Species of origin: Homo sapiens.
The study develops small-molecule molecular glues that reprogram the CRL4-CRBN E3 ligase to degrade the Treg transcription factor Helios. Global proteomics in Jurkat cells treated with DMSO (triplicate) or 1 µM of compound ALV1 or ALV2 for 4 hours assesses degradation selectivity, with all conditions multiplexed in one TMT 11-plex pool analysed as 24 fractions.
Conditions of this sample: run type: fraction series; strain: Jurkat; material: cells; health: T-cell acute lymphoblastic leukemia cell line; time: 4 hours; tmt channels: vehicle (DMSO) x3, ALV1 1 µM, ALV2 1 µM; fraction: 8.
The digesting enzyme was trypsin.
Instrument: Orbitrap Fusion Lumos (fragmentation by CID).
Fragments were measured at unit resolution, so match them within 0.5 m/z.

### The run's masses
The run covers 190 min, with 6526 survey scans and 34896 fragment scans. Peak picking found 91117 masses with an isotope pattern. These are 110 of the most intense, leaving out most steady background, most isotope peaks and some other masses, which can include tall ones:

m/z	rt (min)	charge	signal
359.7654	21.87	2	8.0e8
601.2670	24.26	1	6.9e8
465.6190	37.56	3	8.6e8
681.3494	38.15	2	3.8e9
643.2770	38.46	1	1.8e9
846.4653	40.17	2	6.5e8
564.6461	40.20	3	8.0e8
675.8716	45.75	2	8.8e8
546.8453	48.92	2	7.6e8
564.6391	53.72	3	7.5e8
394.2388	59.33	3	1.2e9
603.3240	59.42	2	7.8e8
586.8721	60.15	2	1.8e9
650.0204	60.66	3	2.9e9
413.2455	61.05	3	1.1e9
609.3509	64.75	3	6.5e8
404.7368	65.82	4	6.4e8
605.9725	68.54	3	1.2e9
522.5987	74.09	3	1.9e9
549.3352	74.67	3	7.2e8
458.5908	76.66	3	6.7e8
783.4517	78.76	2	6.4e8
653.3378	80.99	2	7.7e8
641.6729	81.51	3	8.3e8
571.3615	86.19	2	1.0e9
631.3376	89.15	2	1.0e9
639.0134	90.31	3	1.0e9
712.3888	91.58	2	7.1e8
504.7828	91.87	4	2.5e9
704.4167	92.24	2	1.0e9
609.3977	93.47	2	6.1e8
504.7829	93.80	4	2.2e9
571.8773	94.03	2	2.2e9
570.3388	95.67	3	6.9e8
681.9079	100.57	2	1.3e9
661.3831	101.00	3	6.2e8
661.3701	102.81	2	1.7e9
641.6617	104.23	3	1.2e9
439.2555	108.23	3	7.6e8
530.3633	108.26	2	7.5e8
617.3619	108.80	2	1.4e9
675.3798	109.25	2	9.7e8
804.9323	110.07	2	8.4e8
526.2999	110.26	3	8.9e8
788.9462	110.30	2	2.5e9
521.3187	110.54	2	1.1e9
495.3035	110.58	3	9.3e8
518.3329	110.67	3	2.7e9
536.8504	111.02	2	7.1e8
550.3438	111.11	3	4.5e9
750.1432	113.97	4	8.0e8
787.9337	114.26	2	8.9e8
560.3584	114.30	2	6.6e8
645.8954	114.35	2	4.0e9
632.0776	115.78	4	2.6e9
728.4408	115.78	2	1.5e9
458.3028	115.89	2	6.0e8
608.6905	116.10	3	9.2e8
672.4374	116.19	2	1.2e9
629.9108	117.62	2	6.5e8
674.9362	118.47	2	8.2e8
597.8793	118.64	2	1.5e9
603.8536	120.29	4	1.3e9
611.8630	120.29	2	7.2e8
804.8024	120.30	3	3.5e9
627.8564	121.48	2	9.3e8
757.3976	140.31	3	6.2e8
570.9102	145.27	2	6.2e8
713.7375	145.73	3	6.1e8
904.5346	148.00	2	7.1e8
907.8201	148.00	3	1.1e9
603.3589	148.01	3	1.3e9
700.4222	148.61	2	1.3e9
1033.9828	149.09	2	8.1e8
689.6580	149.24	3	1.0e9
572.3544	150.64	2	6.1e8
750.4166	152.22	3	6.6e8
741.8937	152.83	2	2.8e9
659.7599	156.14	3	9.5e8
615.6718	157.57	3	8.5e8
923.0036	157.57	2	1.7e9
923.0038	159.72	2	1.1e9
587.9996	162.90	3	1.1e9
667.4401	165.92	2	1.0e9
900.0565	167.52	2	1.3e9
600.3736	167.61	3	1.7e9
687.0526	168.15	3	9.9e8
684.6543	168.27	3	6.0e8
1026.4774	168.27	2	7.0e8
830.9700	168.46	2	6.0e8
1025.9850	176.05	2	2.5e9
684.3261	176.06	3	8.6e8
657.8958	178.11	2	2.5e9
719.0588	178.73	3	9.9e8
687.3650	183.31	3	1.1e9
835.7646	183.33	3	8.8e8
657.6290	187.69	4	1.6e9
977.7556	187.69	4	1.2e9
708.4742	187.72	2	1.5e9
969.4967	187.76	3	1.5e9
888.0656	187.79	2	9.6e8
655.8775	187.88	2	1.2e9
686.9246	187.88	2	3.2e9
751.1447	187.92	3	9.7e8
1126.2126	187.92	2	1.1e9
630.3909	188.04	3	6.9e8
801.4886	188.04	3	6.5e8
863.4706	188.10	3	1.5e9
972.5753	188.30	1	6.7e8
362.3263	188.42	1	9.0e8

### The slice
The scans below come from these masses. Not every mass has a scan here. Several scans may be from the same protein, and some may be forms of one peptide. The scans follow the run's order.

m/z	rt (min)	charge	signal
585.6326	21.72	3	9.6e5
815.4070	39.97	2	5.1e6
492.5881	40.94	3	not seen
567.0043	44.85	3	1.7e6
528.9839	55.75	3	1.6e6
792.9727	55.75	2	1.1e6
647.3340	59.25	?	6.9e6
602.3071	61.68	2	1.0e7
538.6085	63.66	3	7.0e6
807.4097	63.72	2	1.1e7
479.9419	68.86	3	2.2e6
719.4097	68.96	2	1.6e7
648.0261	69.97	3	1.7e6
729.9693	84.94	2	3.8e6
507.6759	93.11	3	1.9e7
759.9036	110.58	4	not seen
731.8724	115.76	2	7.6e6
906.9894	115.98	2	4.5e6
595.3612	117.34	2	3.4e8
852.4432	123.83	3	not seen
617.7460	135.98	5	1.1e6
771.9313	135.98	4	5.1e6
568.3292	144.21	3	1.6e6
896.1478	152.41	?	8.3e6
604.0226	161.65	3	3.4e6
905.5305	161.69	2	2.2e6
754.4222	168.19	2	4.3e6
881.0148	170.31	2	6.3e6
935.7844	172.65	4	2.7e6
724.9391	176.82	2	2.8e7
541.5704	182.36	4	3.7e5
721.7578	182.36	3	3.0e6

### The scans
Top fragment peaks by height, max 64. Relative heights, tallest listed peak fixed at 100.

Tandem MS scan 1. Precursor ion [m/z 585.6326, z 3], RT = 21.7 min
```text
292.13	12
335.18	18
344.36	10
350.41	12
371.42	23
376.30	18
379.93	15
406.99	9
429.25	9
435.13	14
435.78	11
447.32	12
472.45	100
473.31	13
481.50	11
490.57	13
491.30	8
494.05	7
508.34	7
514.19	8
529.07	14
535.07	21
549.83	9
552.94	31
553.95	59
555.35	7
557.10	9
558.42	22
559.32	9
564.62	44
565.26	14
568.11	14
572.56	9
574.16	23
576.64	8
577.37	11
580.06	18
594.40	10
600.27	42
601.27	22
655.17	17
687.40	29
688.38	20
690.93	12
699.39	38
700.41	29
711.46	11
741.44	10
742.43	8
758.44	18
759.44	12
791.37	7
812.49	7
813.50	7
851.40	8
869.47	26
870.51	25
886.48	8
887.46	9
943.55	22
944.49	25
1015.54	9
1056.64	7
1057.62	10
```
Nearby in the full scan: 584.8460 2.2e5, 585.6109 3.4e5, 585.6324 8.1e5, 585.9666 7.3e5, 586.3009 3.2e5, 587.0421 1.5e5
Assigned peaks: y2 (335.18); y5^2 (350.41); y6^2 (406.99); b2 (429.25); b7^2 (472.45); b8^2 (529.07); y9^2 (535.07); b3 (558.42); b3 iso1 (559.32); y4 (600.27); y4 iso1 (601.27); b4 (687.40); y5 (699.39); b5-17 (741.44); b5 (758.44); b12^2 (791.37); y6 (812.49); y7 (869.47); b6 (886.48); b7 (943.55); b8 (1056.64)
Leading candidate: [+229.1629]-AQEEAQGLVQHC[+57.0215]R
Confidence: 0.99

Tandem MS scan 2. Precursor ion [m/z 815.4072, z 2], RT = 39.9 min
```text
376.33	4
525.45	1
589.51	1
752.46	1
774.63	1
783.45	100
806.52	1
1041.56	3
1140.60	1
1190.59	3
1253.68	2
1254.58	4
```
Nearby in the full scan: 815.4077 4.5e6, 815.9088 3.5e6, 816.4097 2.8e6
Assigned peaks: y1 (376.33); b3 (589.51); y4 (752.46); y6 (1041.56); y7 (1140.60); y8 (1253.68); b8 (1254.58)
Leading candidate: [+229.1629]-M[+15.9949]LVC[+57.0215]ETC[+57.0215]DK[+229.1629]
Confidence: 0.90

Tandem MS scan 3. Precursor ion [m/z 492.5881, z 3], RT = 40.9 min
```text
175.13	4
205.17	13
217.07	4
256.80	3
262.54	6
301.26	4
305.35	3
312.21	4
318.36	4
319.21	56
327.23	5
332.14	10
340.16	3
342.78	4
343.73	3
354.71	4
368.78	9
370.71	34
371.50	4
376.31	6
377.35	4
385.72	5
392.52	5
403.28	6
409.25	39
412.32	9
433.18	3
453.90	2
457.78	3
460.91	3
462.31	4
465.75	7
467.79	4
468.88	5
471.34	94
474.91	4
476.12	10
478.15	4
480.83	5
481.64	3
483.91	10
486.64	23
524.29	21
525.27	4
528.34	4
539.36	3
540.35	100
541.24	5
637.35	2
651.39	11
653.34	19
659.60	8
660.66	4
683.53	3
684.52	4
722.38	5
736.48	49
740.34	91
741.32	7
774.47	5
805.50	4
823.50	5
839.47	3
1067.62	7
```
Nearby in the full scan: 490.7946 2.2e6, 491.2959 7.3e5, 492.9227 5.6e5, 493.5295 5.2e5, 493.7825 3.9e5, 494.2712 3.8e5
Assigned peaks: y1 (175.13); y3^2 (205.17); y2 (312.21); y5^2 (327.23); b4^2 (368.78); y6^2 (370.71); y3 (409.25); b5^2 (412.32); y8^2 (468.88); precursor-18^3 (486.64); y4 (524.29); b2 (540.35); b3 (637.35); b9^2 (651.39); y5 (653.34); y6-18 (722.38); b4 (736.48); y6 (740.34); y6 iso1 (741.32); b5-18 (805.50); b5 (823.50); y7 (839.47); b7 (1067.62)
Leading candidate: [+229.1629]-FYPVSEDPHR
Confidence: 0.99

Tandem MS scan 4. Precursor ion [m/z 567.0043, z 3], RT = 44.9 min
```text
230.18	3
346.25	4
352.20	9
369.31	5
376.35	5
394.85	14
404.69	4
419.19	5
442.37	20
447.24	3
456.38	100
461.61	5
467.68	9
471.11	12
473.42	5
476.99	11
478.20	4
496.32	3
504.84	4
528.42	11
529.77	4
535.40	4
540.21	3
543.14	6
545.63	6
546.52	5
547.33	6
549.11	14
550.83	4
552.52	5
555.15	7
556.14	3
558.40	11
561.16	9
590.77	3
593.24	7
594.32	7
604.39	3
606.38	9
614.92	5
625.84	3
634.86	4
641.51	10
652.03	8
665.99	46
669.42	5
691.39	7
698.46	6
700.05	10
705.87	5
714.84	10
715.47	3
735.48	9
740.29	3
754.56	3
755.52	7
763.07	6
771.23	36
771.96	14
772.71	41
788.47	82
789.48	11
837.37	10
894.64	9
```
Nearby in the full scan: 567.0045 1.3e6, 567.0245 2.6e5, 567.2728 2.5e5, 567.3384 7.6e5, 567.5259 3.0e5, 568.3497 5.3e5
Assigned peaks: y3-17 (352.20); y7^2 (394.85); b8^2 (456.38); b9^2 (504.84); b4 (528.42); precursor-18^3 (561.16); y5 (594.32); y12^2 (614.92); b5 (641.51); b12^2 (665.99); y6 (691.39); b6 (698.46); y14^2 (700.05); b13^2 (714.84); b7 (755.52); b14^2 (763.07); y7 (788.47); y7 iso1 (789.48)
Leading candidate: [+229.1629]-AGLGLGGRPPPQPPR
Confidence: 0.99

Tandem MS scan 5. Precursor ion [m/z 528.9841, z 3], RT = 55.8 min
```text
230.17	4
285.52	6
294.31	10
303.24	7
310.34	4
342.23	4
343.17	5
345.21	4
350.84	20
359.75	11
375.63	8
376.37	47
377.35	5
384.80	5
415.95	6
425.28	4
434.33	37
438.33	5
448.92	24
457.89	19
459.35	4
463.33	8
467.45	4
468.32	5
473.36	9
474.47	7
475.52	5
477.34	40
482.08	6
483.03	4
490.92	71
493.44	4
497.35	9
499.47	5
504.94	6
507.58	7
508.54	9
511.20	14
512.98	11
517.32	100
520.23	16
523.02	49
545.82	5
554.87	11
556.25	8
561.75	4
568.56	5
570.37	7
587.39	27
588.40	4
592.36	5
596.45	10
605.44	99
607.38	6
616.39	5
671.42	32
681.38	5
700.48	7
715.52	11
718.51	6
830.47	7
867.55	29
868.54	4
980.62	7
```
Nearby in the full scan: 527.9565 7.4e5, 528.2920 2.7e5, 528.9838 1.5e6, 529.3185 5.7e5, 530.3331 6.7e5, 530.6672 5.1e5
Assigned peaks: y3^2 (303.24); b1 (345.21); y4^2 (359.75); y1 (376.37); y1 iso1 (377.35); b5^2 (384.80); b6^2 (434.33); y6-18^2 (448.92); y6^2 (457.89); y2-18 (459.35); y2 (477.34); b7^2 (490.92); y7^2 (508.54); precursor-18^3 (523.02); b8^2 (554.87); b3 (570.37); y3-18 (587.39); b9-18^2 (596.45); y3 (605.44); b4 (671.42); y4-18 (700.48); y4 (718.51); b6 (867.55); b6 iso1 (868.54); b7 (980.62)
Leading candidate: [+229.1629]-DPQTPVLQTK[+229.1629]
Confidence: 0.99

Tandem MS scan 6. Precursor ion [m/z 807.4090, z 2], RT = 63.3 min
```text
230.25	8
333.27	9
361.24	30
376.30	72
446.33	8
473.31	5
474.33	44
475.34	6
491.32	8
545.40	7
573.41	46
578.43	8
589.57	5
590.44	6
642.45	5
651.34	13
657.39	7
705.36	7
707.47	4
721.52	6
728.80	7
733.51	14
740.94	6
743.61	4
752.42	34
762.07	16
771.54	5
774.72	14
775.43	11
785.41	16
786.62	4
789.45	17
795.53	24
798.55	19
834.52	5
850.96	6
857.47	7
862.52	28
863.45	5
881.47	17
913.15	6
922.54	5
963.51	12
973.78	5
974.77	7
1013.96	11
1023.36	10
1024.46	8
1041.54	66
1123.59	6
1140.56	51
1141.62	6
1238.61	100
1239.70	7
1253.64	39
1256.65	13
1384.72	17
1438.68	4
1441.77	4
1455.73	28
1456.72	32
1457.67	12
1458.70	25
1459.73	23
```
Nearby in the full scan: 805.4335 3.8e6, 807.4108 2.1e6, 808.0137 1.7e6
Compared with scan 2, this peptide measures about 16.00 Da lighter. The peaks in common include scan 2's y1, y4, y6, y7 and y8. Shifted by that mass: that scan's b3 to 573.41, b8 to 1238.61.
Assigned peaks: a1 (333.27); b1 (361.24); y1 (376.30); a2 (446.33); y2-18 (473.31); b2 (474.33); b2 iso1 (475.34); y2 (491.32); a3 (545.40); b3 (573.41); y3 (651.34); a4 (705.36); b4 (733.51); y4 (752.42); precursor-18^2 (798.55); a5 (834.52); b5 (862.52); y5 (881.47); b6 (963.51); y6 (1041.54); b7 (1123.59); y7 (1140.56); y7 iso1 (1141.62); b8 (1238.61); b8 iso1 (1239.70); y8 (1253.64)
Leading candidate: [+229.1629]-MLVC[+57.0215]ETC[+57.0215]DK[+229.1629]
Confidence: 0.99

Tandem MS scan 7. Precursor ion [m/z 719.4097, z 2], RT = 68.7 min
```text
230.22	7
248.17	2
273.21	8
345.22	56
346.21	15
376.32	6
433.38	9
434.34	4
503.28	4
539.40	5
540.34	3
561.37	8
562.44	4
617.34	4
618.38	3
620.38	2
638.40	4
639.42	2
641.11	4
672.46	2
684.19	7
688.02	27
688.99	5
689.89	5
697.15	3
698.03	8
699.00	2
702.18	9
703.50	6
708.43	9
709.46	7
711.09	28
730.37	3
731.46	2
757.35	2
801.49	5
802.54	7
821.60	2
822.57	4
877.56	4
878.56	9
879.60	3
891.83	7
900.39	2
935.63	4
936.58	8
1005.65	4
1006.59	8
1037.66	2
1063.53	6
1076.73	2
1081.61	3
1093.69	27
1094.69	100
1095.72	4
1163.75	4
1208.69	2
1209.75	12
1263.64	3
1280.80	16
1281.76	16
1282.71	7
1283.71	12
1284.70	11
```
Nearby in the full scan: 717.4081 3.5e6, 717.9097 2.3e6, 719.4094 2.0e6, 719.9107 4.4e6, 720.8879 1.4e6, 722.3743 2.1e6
Assigned peaks: b1 (345.22); y1 (376.32); y2 (433.38); b3 (503.28); y3 (561.37); y3 iso1 (562.44); b5 (617.34); y4 (708.43); b6 (730.37); y5 (821.60); b7 (877.56); y6 (878.56); y6 iso1 (879.60); y7 (935.63); b8 (1005.65); y9 (1093.69)
Leading candidate: [+229.1629]-N[+0.9840]GTGGLFQGK[+229.1629]
Confidence: 0.99

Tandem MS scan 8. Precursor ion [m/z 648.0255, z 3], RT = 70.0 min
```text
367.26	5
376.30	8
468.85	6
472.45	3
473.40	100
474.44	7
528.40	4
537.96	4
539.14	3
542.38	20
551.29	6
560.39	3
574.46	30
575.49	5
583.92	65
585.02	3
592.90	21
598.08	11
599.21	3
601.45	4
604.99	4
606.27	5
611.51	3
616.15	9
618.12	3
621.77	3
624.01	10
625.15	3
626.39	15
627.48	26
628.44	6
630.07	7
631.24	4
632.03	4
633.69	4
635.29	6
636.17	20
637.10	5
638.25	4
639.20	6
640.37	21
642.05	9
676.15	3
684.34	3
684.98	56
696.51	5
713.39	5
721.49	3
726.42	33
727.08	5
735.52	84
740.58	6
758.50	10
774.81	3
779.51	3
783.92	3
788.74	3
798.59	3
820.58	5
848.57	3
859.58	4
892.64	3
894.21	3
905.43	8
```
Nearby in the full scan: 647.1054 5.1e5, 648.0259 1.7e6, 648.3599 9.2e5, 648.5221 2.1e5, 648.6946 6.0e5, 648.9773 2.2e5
Assigned peaks: b1 (367.26); y1 (376.30); y2 (473.40); y2 iso1 (474.44); b7^2 (542.38); b3 (551.29); y3 (574.46); y3 iso1 (575.49); b8-18^2 (583.92); b8^2 (592.90); y4-18 (627.48); b9-18^2 (640.37); precursor-18^3 (642.05); b10^2 (684.98); b11-18^2 (726.42); b11^2 (735.52); y5 (758.50); y6 (859.58)
Leading candidate: [+229.1629]-HPSPC[+57.0215]QFTIATPK[+229.1629]
Confidence: 0.99

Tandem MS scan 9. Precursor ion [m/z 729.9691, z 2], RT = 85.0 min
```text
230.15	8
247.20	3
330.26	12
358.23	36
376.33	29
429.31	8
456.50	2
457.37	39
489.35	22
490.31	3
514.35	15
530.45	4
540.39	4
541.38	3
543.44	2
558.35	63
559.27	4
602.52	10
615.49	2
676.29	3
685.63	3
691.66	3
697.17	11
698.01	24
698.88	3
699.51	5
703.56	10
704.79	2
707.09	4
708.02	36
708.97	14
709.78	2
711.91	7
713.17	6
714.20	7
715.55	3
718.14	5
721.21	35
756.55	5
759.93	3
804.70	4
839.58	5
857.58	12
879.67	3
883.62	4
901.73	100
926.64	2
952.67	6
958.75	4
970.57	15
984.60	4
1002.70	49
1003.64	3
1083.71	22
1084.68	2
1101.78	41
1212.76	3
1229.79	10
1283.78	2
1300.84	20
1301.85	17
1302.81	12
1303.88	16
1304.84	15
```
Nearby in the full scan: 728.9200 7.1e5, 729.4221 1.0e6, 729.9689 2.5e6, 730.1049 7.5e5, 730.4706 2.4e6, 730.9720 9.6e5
Assigned peaks: a1 (330.26); b1 (358.23); y1 (376.33); a2 (429.31); b2 (457.37); y2 (489.35); y2 iso1 (490.31); a3 (530.45); b3-18 (540.39); b3 (558.35); b3 iso1 (559.27); y3 (602.52); y4-18 (685.63); y4 (703.56); precursor-18^2 (721.21); b5 (756.55); y5 (804.70); b6-18 (839.58); b6 (857.58); y6-18 (883.62); y6 (901.73); b7-18 (952.67); b7 (970.57); y7-18 (984.60); y7 (1002.70); y7 iso1 (1003.64); b8 (1083.71); y8 (1101.78)
Leading candidate: [+229.1629]-QVTPTTIIK[+229.1629]
Confidence: 0.99

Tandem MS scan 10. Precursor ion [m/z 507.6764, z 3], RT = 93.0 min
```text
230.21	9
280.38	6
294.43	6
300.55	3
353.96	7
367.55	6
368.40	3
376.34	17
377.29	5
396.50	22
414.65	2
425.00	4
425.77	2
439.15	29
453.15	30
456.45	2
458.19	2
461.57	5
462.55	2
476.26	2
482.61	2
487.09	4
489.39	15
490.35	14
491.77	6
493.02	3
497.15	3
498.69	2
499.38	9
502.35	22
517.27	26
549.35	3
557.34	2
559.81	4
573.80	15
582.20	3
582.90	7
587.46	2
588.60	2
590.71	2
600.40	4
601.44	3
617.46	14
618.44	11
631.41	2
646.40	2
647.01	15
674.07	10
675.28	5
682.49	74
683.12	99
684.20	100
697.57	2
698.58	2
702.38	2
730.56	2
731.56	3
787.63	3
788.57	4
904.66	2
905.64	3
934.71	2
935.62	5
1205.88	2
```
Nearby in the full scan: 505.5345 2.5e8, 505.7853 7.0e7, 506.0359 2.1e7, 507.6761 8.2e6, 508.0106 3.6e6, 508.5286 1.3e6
Assigned peaks: b1^2 (294.43); y1 (376.34); y1 iso1 (377.29); b3^2 (396.50); b4^2 (453.15); y2 (489.39); b5^2 (517.27); b6^2 (573.80); b1 (587.46); y3-17 (600.40); y3 (617.46); y4 (730.56); y5 (787.63); b4 (904.66); y6 (934.71)
Leading candidate: [+229.1629]-K[+229.1629]FGIQLK[+229.1629]
Confidence: 0.99

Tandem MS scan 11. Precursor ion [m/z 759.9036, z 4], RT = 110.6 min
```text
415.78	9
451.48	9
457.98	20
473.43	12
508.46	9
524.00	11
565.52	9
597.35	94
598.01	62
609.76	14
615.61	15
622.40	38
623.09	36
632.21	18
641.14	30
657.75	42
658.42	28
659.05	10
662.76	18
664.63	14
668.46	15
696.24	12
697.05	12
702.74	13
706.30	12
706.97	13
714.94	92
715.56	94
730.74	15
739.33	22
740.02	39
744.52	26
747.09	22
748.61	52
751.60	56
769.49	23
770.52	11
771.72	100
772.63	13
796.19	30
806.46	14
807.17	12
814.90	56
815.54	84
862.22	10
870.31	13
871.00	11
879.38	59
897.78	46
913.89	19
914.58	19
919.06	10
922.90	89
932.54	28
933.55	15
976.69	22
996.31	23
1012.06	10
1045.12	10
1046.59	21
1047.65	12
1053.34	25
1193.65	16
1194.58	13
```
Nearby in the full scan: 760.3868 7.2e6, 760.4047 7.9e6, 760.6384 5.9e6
Assigned peaks: y6^2 (451.48); y2 (473.43); y8^2 (565.52); b4 (597.35); y15^3 (615.61); y9^2 (622.40); y16^3 (664.63); b5 (668.46); y11^2 (714.94); b12^2 (748.61); b6 (769.49); b6 iso1 (770.52); y12^2 (771.72); b13-18^2 (796.19); y13^2 (814.90); b14^2 (862.22); y14^2 (879.38); b15^2 (897.78); y15^2 (922.90); b7 (932.54); b7 iso1 (933.55); y16^2 (996.31); b17^2 (1012.06); b8 (1046.59); b8 iso1 (1047.65); y17^2 (1053.34); b9 (1193.65); b9 iso1 (1194.58)
Leading candidate: [+229.1629]-VGPNATYNFSQSLNANDLANSRPK[+229.1629]
Confidence: 0.99

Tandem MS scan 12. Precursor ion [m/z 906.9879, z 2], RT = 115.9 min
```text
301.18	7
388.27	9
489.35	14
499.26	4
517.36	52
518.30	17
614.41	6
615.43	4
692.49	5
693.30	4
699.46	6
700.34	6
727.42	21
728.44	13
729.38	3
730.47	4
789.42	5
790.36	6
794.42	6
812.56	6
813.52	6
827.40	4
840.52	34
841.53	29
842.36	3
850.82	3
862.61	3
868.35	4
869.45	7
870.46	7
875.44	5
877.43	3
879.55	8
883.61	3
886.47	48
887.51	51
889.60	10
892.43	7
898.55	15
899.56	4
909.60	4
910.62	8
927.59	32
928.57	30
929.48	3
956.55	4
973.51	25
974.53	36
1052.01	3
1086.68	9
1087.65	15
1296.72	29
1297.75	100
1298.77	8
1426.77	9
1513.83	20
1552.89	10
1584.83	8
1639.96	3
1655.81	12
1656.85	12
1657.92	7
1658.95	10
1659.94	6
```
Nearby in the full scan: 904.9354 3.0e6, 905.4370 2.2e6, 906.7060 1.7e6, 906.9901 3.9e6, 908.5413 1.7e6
Assigned peaks: b1 (301.18); b2 (388.27); a3 (489.35); b3-18 (499.26); b3 (517.36); b3 iso1 (518.30); b4 (614.41); y6 (692.49); a5 (699.46); b5 (727.42); b5 iso1 (728.44); y7 (789.42); a6 (812.56); b6 (840.52); y8-17 (869.45); y8 (886.47); b7-18 (909.60); b7 (927.59); y9-17 (956.55); y9 (973.51); y10 (1086.68); y12 (1296.72)
Leading candidate: [+229.1629]-ASEPLLSPPPFGESR
Confidence: 0.99

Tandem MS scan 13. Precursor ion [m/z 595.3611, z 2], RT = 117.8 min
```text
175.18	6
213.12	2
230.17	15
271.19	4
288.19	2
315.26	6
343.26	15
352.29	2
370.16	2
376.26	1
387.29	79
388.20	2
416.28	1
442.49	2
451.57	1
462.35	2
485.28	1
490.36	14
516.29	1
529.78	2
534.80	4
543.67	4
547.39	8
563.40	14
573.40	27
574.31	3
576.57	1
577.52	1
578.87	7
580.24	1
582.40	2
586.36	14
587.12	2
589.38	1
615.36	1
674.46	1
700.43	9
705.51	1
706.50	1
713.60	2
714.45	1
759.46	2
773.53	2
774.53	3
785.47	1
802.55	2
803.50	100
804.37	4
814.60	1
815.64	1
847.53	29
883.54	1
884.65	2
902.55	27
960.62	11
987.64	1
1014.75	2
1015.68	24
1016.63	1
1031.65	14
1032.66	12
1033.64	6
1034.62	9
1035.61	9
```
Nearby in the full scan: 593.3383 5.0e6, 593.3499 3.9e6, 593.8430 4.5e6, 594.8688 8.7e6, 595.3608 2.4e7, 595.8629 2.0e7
Assigned peaks: y1 (175.18); y2-17 (271.19); a1 (315.26); b1 (343.26); y3 (387.29); y3 iso1 (388.20); b2 (490.36); a3 (563.40); b3-18 (573.40); b3-18 iso1 (574.31); precursor-18^2 (586.36); y6 (700.43); b5 (803.50); b5 iso1 (804.37); y7 (847.53); b6 (902.55); b7 (1015.68); b7 iso1 (1016.63)
Leading candidate: [+229.1629]-LFTPDVIR
Confidence: 0.80

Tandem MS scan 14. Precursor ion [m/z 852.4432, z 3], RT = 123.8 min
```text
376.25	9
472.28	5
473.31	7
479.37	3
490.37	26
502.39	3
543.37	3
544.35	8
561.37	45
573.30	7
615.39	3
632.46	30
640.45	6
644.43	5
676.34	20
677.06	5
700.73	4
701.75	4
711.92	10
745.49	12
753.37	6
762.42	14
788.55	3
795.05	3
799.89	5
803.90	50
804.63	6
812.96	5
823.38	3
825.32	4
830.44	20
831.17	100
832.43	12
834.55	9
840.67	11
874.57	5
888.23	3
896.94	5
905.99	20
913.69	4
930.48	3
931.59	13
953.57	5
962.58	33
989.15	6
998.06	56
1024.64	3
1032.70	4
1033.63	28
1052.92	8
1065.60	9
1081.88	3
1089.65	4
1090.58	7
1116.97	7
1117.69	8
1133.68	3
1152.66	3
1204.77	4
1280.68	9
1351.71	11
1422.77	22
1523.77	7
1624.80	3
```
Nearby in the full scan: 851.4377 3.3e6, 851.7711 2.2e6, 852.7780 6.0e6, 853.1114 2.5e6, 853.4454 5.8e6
Assigned peaks: y1 (376.25); y2-18 (472.28); y2-17 (473.31); y2 (490.37); y3-18 (543.37); y3-17 (544.35); y3 (561.37); y4-17 (615.39); y4 (632.46); b5 (640.45); b11^2 (676.34); b12^2 (711.92); y5 (745.49); b13^2 (762.42); b14-18^2 (803.90); b14^2 (812.96); b15-18^2 (832.43); y6 (874.57); b16-18^2 (896.94); b16^2 (905.99); y7 (931.59); b17-18^2 (953.57); b17^2 (962.58); b18-18^2 (989.15); b18^2 (998.06); b19-18^2 (1024.64); y8 (1032.70); b19^2 (1033.63); b8 (1065.60); b20^2 (1090.58); y9 (1133.68); b9 (1152.66); y10 (1204.77); b10 (1280.68); b11 (1351.71); b12 (1422.77); b13 (1523.77); b14 (1624.80)
Leading candidate: [+229.1629]-GPNAAYDFSQAATTGELAANK[+229.1629]
Confidence: 0.99

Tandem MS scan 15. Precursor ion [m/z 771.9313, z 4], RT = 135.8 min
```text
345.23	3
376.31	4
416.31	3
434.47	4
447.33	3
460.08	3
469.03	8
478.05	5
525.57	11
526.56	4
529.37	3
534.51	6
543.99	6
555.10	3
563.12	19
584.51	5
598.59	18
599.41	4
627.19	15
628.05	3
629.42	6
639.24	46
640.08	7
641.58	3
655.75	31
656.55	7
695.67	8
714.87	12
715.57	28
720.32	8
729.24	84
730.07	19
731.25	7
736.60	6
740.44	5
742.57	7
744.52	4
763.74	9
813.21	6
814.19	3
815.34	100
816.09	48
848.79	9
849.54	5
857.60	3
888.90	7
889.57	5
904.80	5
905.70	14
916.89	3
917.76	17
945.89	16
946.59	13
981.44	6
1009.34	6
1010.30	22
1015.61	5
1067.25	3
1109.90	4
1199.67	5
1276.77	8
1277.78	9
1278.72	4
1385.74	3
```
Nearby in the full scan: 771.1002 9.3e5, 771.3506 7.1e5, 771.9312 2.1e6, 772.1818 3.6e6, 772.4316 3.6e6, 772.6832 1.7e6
Assigned peaks: y1 (376.31); y2 (447.33); b10^2 (563.12); y3 (584.51); b11^2 (598.59); b12^2 (627.19); b5 (629.42); y11^2 (639.24); b13^2 (655.75); y12^2 (695.67); b14^2 (729.24); b16^2 (813.21); y15^2 (815.34); b17^2 (848.79); y18^2 (945.89); y22^2 (1109.90); y11 (1276.77)
Leading candidate: [+229.1629]-AGSLAHTSLGAGGFPAALPAGPAGELHAK[+229.1629]
Confidence: 0.99

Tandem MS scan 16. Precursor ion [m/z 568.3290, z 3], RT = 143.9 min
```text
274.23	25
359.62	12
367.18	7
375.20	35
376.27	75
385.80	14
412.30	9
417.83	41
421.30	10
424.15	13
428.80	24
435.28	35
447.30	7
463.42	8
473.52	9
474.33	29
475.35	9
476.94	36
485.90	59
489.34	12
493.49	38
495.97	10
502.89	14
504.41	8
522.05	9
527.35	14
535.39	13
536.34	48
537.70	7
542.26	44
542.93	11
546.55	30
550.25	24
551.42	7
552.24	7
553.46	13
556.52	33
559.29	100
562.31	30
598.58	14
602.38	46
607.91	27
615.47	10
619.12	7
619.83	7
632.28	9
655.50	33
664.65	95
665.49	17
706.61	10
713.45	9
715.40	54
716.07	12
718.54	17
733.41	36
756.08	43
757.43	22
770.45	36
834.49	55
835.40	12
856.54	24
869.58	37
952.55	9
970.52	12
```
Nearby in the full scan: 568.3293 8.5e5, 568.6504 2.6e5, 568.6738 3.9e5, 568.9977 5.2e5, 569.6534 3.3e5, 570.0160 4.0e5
Assigned peaks: y2 (274.23); y6^2 (367.18); y3 (375.20); y7^2 (417.83); b7^2 (435.28); y4 (474.33); y4 iso1 (475.35); b8-18^2 (476.94); b8^2 (485.90); y9^2 (495.97); b3 (527.35); y10^2 (553.46); precursor-18^3 (562.31); b4 (598.58); y5 (602.38); b10^2 (615.47); b12-18^2 (706.61); b5 (713.45); b12^2 (715.40); y6 (733.41); b13-18^2 (756.08); b6 (770.45); y7 (834.49); y7 iso1 (835.40); b7 (869.58); b8-18 (952.55); b8 (970.52)
Leading candidate: [+229.1629]-LALADGVTMQVTVR
Confidence: 0.99

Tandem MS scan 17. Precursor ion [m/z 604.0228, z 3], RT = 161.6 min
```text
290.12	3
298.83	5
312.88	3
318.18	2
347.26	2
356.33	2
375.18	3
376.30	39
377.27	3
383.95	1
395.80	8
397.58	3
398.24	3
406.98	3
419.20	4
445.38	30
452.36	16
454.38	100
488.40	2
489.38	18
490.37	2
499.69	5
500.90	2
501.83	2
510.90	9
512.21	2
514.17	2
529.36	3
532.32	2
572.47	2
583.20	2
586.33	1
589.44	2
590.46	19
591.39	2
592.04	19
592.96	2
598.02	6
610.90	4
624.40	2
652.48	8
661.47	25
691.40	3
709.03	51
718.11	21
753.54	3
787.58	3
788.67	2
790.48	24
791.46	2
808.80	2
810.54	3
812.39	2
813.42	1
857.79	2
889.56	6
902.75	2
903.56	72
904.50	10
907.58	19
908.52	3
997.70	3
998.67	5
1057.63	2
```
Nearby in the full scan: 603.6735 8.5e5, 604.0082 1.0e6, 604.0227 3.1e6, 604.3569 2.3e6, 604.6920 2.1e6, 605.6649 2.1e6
Assigned peaks: y1 (376.30); y6-18^2 (445.38); b6^2 (452.36); y6^2 (454.38); b2-17 (488.40); y2 (489.38); y2 iso1 (490.37); y7^2 (510.90); b8^2 (529.36); y3 (590.46); y3 iso1 (591.39); b9^2 (610.90); b10-18^2 (652.48); b10^2 (661.47); b4 (691.40); b11-18^2 (709.03); b11^2 or y11-18^2 (718.11); y4 (753.54); b5 (790.48); b5 iso1 (791.46); y5 (810.54); y6-18 (889.56); b6 (903.56); b6 iso1 (904.50); y6 (907.58); y6 iso1 (908.52); b8 (1057.63)
Leading candidate: [+229.1629]-QFDAVLPGYTLK[+229.1629]
Confidence: 0.99

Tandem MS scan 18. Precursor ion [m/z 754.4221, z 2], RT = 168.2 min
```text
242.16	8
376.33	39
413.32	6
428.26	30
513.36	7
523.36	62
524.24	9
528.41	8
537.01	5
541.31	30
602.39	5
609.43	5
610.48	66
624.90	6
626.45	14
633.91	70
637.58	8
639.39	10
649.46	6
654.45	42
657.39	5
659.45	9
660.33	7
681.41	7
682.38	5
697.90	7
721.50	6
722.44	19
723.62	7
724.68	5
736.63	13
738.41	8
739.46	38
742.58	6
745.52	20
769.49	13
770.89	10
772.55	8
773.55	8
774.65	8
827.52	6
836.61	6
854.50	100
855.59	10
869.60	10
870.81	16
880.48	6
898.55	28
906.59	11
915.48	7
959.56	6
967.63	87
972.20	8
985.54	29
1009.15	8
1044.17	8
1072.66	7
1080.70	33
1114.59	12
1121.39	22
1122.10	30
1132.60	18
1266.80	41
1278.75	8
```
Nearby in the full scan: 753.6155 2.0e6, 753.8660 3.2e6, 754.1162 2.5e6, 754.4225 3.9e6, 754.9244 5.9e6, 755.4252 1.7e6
Assigned peaks: b2 (242.16); y1 (376.33); b3 (428.26); a4 (513.36); y2 (523.36); b4 (541.31); y3 (610.48); y8-18^2 (624.90); a5 (626.45); y8^2 (633.91); b5 (654.45); y9^2 (697.90); y4-18 (721.50); y4-17 (722.44); y4-17 iso1 (723.62); y4 (739.46); precursor-18^2 (745.52); b6 (769.49); y5-18 (836.61); y5 (854.50); y5 iso1 (855.59); b7-18 (880.48); b7 (898.55); y6 (967.63); b8 (985.54); y7 (1080.70); b9-18 (1114.59); b9 (1132.60); y8 (1266.80)
Leading candidate: LQWLLDESFK[+229.1629]
Confidence: 0.99

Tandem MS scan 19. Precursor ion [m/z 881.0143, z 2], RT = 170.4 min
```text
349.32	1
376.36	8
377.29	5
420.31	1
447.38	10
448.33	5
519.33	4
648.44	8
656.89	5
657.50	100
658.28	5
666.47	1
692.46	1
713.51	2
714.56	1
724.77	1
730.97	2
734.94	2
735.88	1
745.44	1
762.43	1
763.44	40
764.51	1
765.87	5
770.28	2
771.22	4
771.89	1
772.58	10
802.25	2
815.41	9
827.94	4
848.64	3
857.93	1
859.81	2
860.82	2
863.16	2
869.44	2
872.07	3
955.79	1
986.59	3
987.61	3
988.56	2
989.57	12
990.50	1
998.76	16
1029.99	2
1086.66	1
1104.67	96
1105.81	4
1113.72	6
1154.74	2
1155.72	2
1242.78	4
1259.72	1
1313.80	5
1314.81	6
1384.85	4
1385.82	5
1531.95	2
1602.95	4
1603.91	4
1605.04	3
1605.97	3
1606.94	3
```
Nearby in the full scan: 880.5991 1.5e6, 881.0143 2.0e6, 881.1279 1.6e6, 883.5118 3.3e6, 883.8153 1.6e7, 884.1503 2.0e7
Assigned peaks: a1 (349.32); y1 (376.36); b1 (377.29); a2 (420.31); y2 (447.38); b2 (448.33); b3 (519.33); b4 (648.44); y4 (657.50); b5-18 (745.44); b5 (763.44); b5 iso1 (764.51); y5 (772.58); precursor-18^2 (872.07); b7 (989.57); b7 iso1 (990.50); y7 (998.76); b8-18 (1086.66); b8 (1104.67); b8 iso1 (1105.81); y8 (1113.72); y9 (1242.78); y10 (1313.80); b10 (1314.81); y11 (1384.85); b11 (1385.82)
Leading candidate: [+229.1629]-FAAEDIIDPIAK[+229.1629]
Confidence: 0.99

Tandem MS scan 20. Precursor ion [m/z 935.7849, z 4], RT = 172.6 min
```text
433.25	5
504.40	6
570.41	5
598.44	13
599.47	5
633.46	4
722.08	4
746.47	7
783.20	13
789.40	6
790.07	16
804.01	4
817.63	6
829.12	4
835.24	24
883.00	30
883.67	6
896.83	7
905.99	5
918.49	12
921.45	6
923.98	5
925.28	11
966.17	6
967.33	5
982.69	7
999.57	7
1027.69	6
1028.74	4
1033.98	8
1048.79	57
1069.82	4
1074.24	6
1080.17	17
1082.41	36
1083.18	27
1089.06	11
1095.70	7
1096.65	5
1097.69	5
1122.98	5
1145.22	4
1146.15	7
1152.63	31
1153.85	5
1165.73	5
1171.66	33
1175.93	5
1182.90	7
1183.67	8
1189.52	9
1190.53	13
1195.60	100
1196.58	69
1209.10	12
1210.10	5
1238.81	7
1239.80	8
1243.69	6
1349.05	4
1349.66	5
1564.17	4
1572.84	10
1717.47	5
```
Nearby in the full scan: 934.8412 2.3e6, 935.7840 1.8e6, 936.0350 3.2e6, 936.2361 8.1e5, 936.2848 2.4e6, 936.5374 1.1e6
Assigned peaks: y2 (433.25); y3 (504.40); a4 (570.41); b4 (598.44); b4 iso1 (599.47); y4 (633.46); y5 (746.47); y13^2 (783.20); y6 (817.63); b22^3 or b7-18 (835.24); y23^3 (883.00); y8 (1027.69); y8 iso1 (1028.74); y18^2 (1033.98); y19^2 (1082.41); b19^2 (1089.06); b9 (1095.70); b9 iso1 (1096.65); b20^2 (1145.22); b10-18 (1190.53); y10 (1238.81)
Leading candidate: [+229.1629]-GPTLPTGLELVNRPPSSTELGRPNPLALEAGK[+229.1629]
Confidence: 0.99

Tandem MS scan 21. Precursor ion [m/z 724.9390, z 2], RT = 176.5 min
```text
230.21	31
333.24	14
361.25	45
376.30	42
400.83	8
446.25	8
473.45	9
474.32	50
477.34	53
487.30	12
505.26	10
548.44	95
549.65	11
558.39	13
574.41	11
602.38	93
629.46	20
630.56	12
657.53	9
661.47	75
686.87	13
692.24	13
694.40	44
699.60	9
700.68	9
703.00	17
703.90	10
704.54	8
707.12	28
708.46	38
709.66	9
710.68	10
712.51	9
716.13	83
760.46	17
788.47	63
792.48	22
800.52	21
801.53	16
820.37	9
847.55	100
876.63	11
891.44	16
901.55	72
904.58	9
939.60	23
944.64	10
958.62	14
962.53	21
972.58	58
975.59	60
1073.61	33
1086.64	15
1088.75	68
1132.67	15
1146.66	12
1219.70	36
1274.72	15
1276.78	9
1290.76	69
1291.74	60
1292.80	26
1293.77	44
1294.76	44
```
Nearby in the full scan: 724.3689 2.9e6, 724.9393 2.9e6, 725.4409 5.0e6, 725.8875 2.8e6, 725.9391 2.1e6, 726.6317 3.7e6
Assigned peaks: a1 (333.24); b1 (361.25); y1 (376.30); a2 (446.25); b2 (474.32); y2 (477.34); y3 (548.44); a3 (574.41); b3 (602.38); y4 (661.47); precursor-18^2 (716.13); a4 (760.46); b4 (788.47); y5 (847.55); b5 (901.55); y6-17 (958.62); b6 (972.58); y6 (975.59); b7 (1073.61); y7 (1088.75)
Leading candidate: [+229.1629]-MLQWLATK[+229.1629]
Confidence: 0.99

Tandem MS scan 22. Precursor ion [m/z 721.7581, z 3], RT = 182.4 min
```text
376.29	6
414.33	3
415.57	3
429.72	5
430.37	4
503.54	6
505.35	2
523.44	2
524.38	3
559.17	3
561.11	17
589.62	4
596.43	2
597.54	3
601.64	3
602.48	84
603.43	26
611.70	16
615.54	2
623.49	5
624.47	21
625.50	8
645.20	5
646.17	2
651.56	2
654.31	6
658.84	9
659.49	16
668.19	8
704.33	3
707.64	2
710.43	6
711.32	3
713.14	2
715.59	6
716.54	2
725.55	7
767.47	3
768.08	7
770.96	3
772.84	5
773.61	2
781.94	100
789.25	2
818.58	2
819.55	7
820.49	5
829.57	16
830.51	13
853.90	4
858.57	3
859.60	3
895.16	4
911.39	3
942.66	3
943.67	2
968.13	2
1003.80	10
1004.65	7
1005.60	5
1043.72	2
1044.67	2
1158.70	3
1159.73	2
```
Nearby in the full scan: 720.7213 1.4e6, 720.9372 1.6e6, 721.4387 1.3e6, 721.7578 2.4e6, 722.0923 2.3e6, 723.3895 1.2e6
Assigned peaks: y1 (376.29); b2 (414.33); y2 (505.35); b8^2 (561.11); y3 (602.48); y3 iso1 (603.43); b9^2 (611.70); b4 (624.47); b4 iso1 (625.50); b10-18^2 (658.84); b10^2 (668.19); y4 (715.59); y4 iso1 (716.54); b12^2 (781.94); y5 (829.57); b6 (858.57); y6 (942.66); y6 iso1 (943.67); y7 (1043.72); y8 (1158.70); y8 iso1 (1159.73)
Leading candidate: [+229.1629]-ALPLPHFDTINLPEK[+229.1629]
Confidence: 0.99

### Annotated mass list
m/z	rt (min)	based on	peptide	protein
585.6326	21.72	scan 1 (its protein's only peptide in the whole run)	[+229.1629]-AQEEAQGLVQHC[+57.0215]R	DONSON (rests on one peptide)
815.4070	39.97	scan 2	[+229.1629]-M[+15.9949]LVC[+57.0215]ETC[+57.0215]DK[+229.1629]	KMT2D
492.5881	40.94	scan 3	[+229.1629]-FYPVSEDPHR	KMT2D
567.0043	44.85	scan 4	[+229.1629]-AGLGLGGRPPPQPPR	C1orf122
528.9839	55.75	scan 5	[+229.1629]-DPQTPVLQTK[+229.1629]	TPX2
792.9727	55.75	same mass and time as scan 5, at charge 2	[+229.1629]-DPQTPVLQTK[+229.1629]	TPX2
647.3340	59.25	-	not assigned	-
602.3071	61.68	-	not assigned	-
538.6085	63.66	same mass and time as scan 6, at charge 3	[+229.1629]-MLVC[+57.0215]ETC[+57.0215]DK[+229.1629]	KMT2D
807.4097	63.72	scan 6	[+229.1629]-MLVC[+57.0215]ETC[+57.0215]DK[+229.1629]	KMT2D
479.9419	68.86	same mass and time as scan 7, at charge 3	[+229.1629]-N[+0.9840]GTGGLFQGK[+229.1629]	TPX2
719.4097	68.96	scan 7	[+229.1629]-N[+0.9840]GTGGLFQGK[+229.1629]	TPX2
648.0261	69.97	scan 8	[+229.1629]-HPSPC[+57.0215]QFTIATPK[+229.1629]	KMT2D
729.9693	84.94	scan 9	[+229.1629]-QVTPTTIIK[+229.1629]	TAF4
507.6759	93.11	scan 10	[+229.1629]-K[+229.1629]FGIQLK[+229.1629]	MAGED1
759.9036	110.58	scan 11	[+229.1629]-VGPNATYNFSQSLNANDLANSRPK[+229.1629]	MAGED1
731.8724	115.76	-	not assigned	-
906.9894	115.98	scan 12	[+229.1629]-ASEPLLSPPPFGESR	KMT2D
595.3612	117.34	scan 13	[+229.1629]-LFTPDVIR (uncertain)	-
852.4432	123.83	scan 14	[+229.1629]-GPNAAYDFSQAATTGELAANK[+229.1629]	MAGED1
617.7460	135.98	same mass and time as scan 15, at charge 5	[+229.1629]-AGSLAHTSLGAGGFPAALPAGPAGELHAK[+229.1629]	KMT2D
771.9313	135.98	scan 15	[+229.1629]-AGSLAHTSLGAGGFPAALPAGPAGELHAK[+229.1629]	KMT2D
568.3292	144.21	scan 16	[+229.1629]-LALADGVTMQVTVR	COPG2
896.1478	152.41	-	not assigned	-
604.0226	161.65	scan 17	[+229.1629]-QFDAVLPGYTLK[+229.1629]	KMT2D
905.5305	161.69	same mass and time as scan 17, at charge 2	[+229.1629]-QFDAVLPGYTLK[+229.1629]	KMT2D
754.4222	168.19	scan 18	LQWLLDESFK[+229.1629]	ERAP1
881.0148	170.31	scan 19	[+229.1629]-FAAEDIIDPIAK[+229.1629]	KMT2D
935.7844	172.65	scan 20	[+229.1629]-GPTLPTGLELVNRPPSSTELGRPNPLALEAGK[+229.1629]	KMT2D
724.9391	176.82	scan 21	[+229.1629]-MLQWLATK[+229.1629]	HMCES
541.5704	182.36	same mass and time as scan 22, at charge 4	[+229.1629]-ALPLPHFDTINLPEK[+229.1629]	TPX2
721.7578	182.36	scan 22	[+229.1629]-ALPLPHFDTINLPEK[+229.1629]	TPX2

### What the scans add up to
- Scans 2, 3, 6, 8, 12, 15, 17, 19 and 20: 8 peptides of Histone-lysine N-methyltransferase 2D (KMT2D, O14686). These scans cover residues 288-296, 2268-2282, 2481-2509, 2906-2915, 2954-2985, 3128-3140, 3415-3426 and 4859-4870 of its 5537 residues.
- Scans 5, 7 and 22: 3 peptides of Targeting protein for Xklp2 (TPX2, Q9ULW0). These scans cover residues 49-58, 366-375 and 568-582 of its 747 residues.
- Scans 10, 11 and 14: 3 peptides of Melanoma-associated antigen D1 (MAGED1, Q9Y5V3). These scans cover residues 121-141, 155-178 and 523-529 of its 778 residues.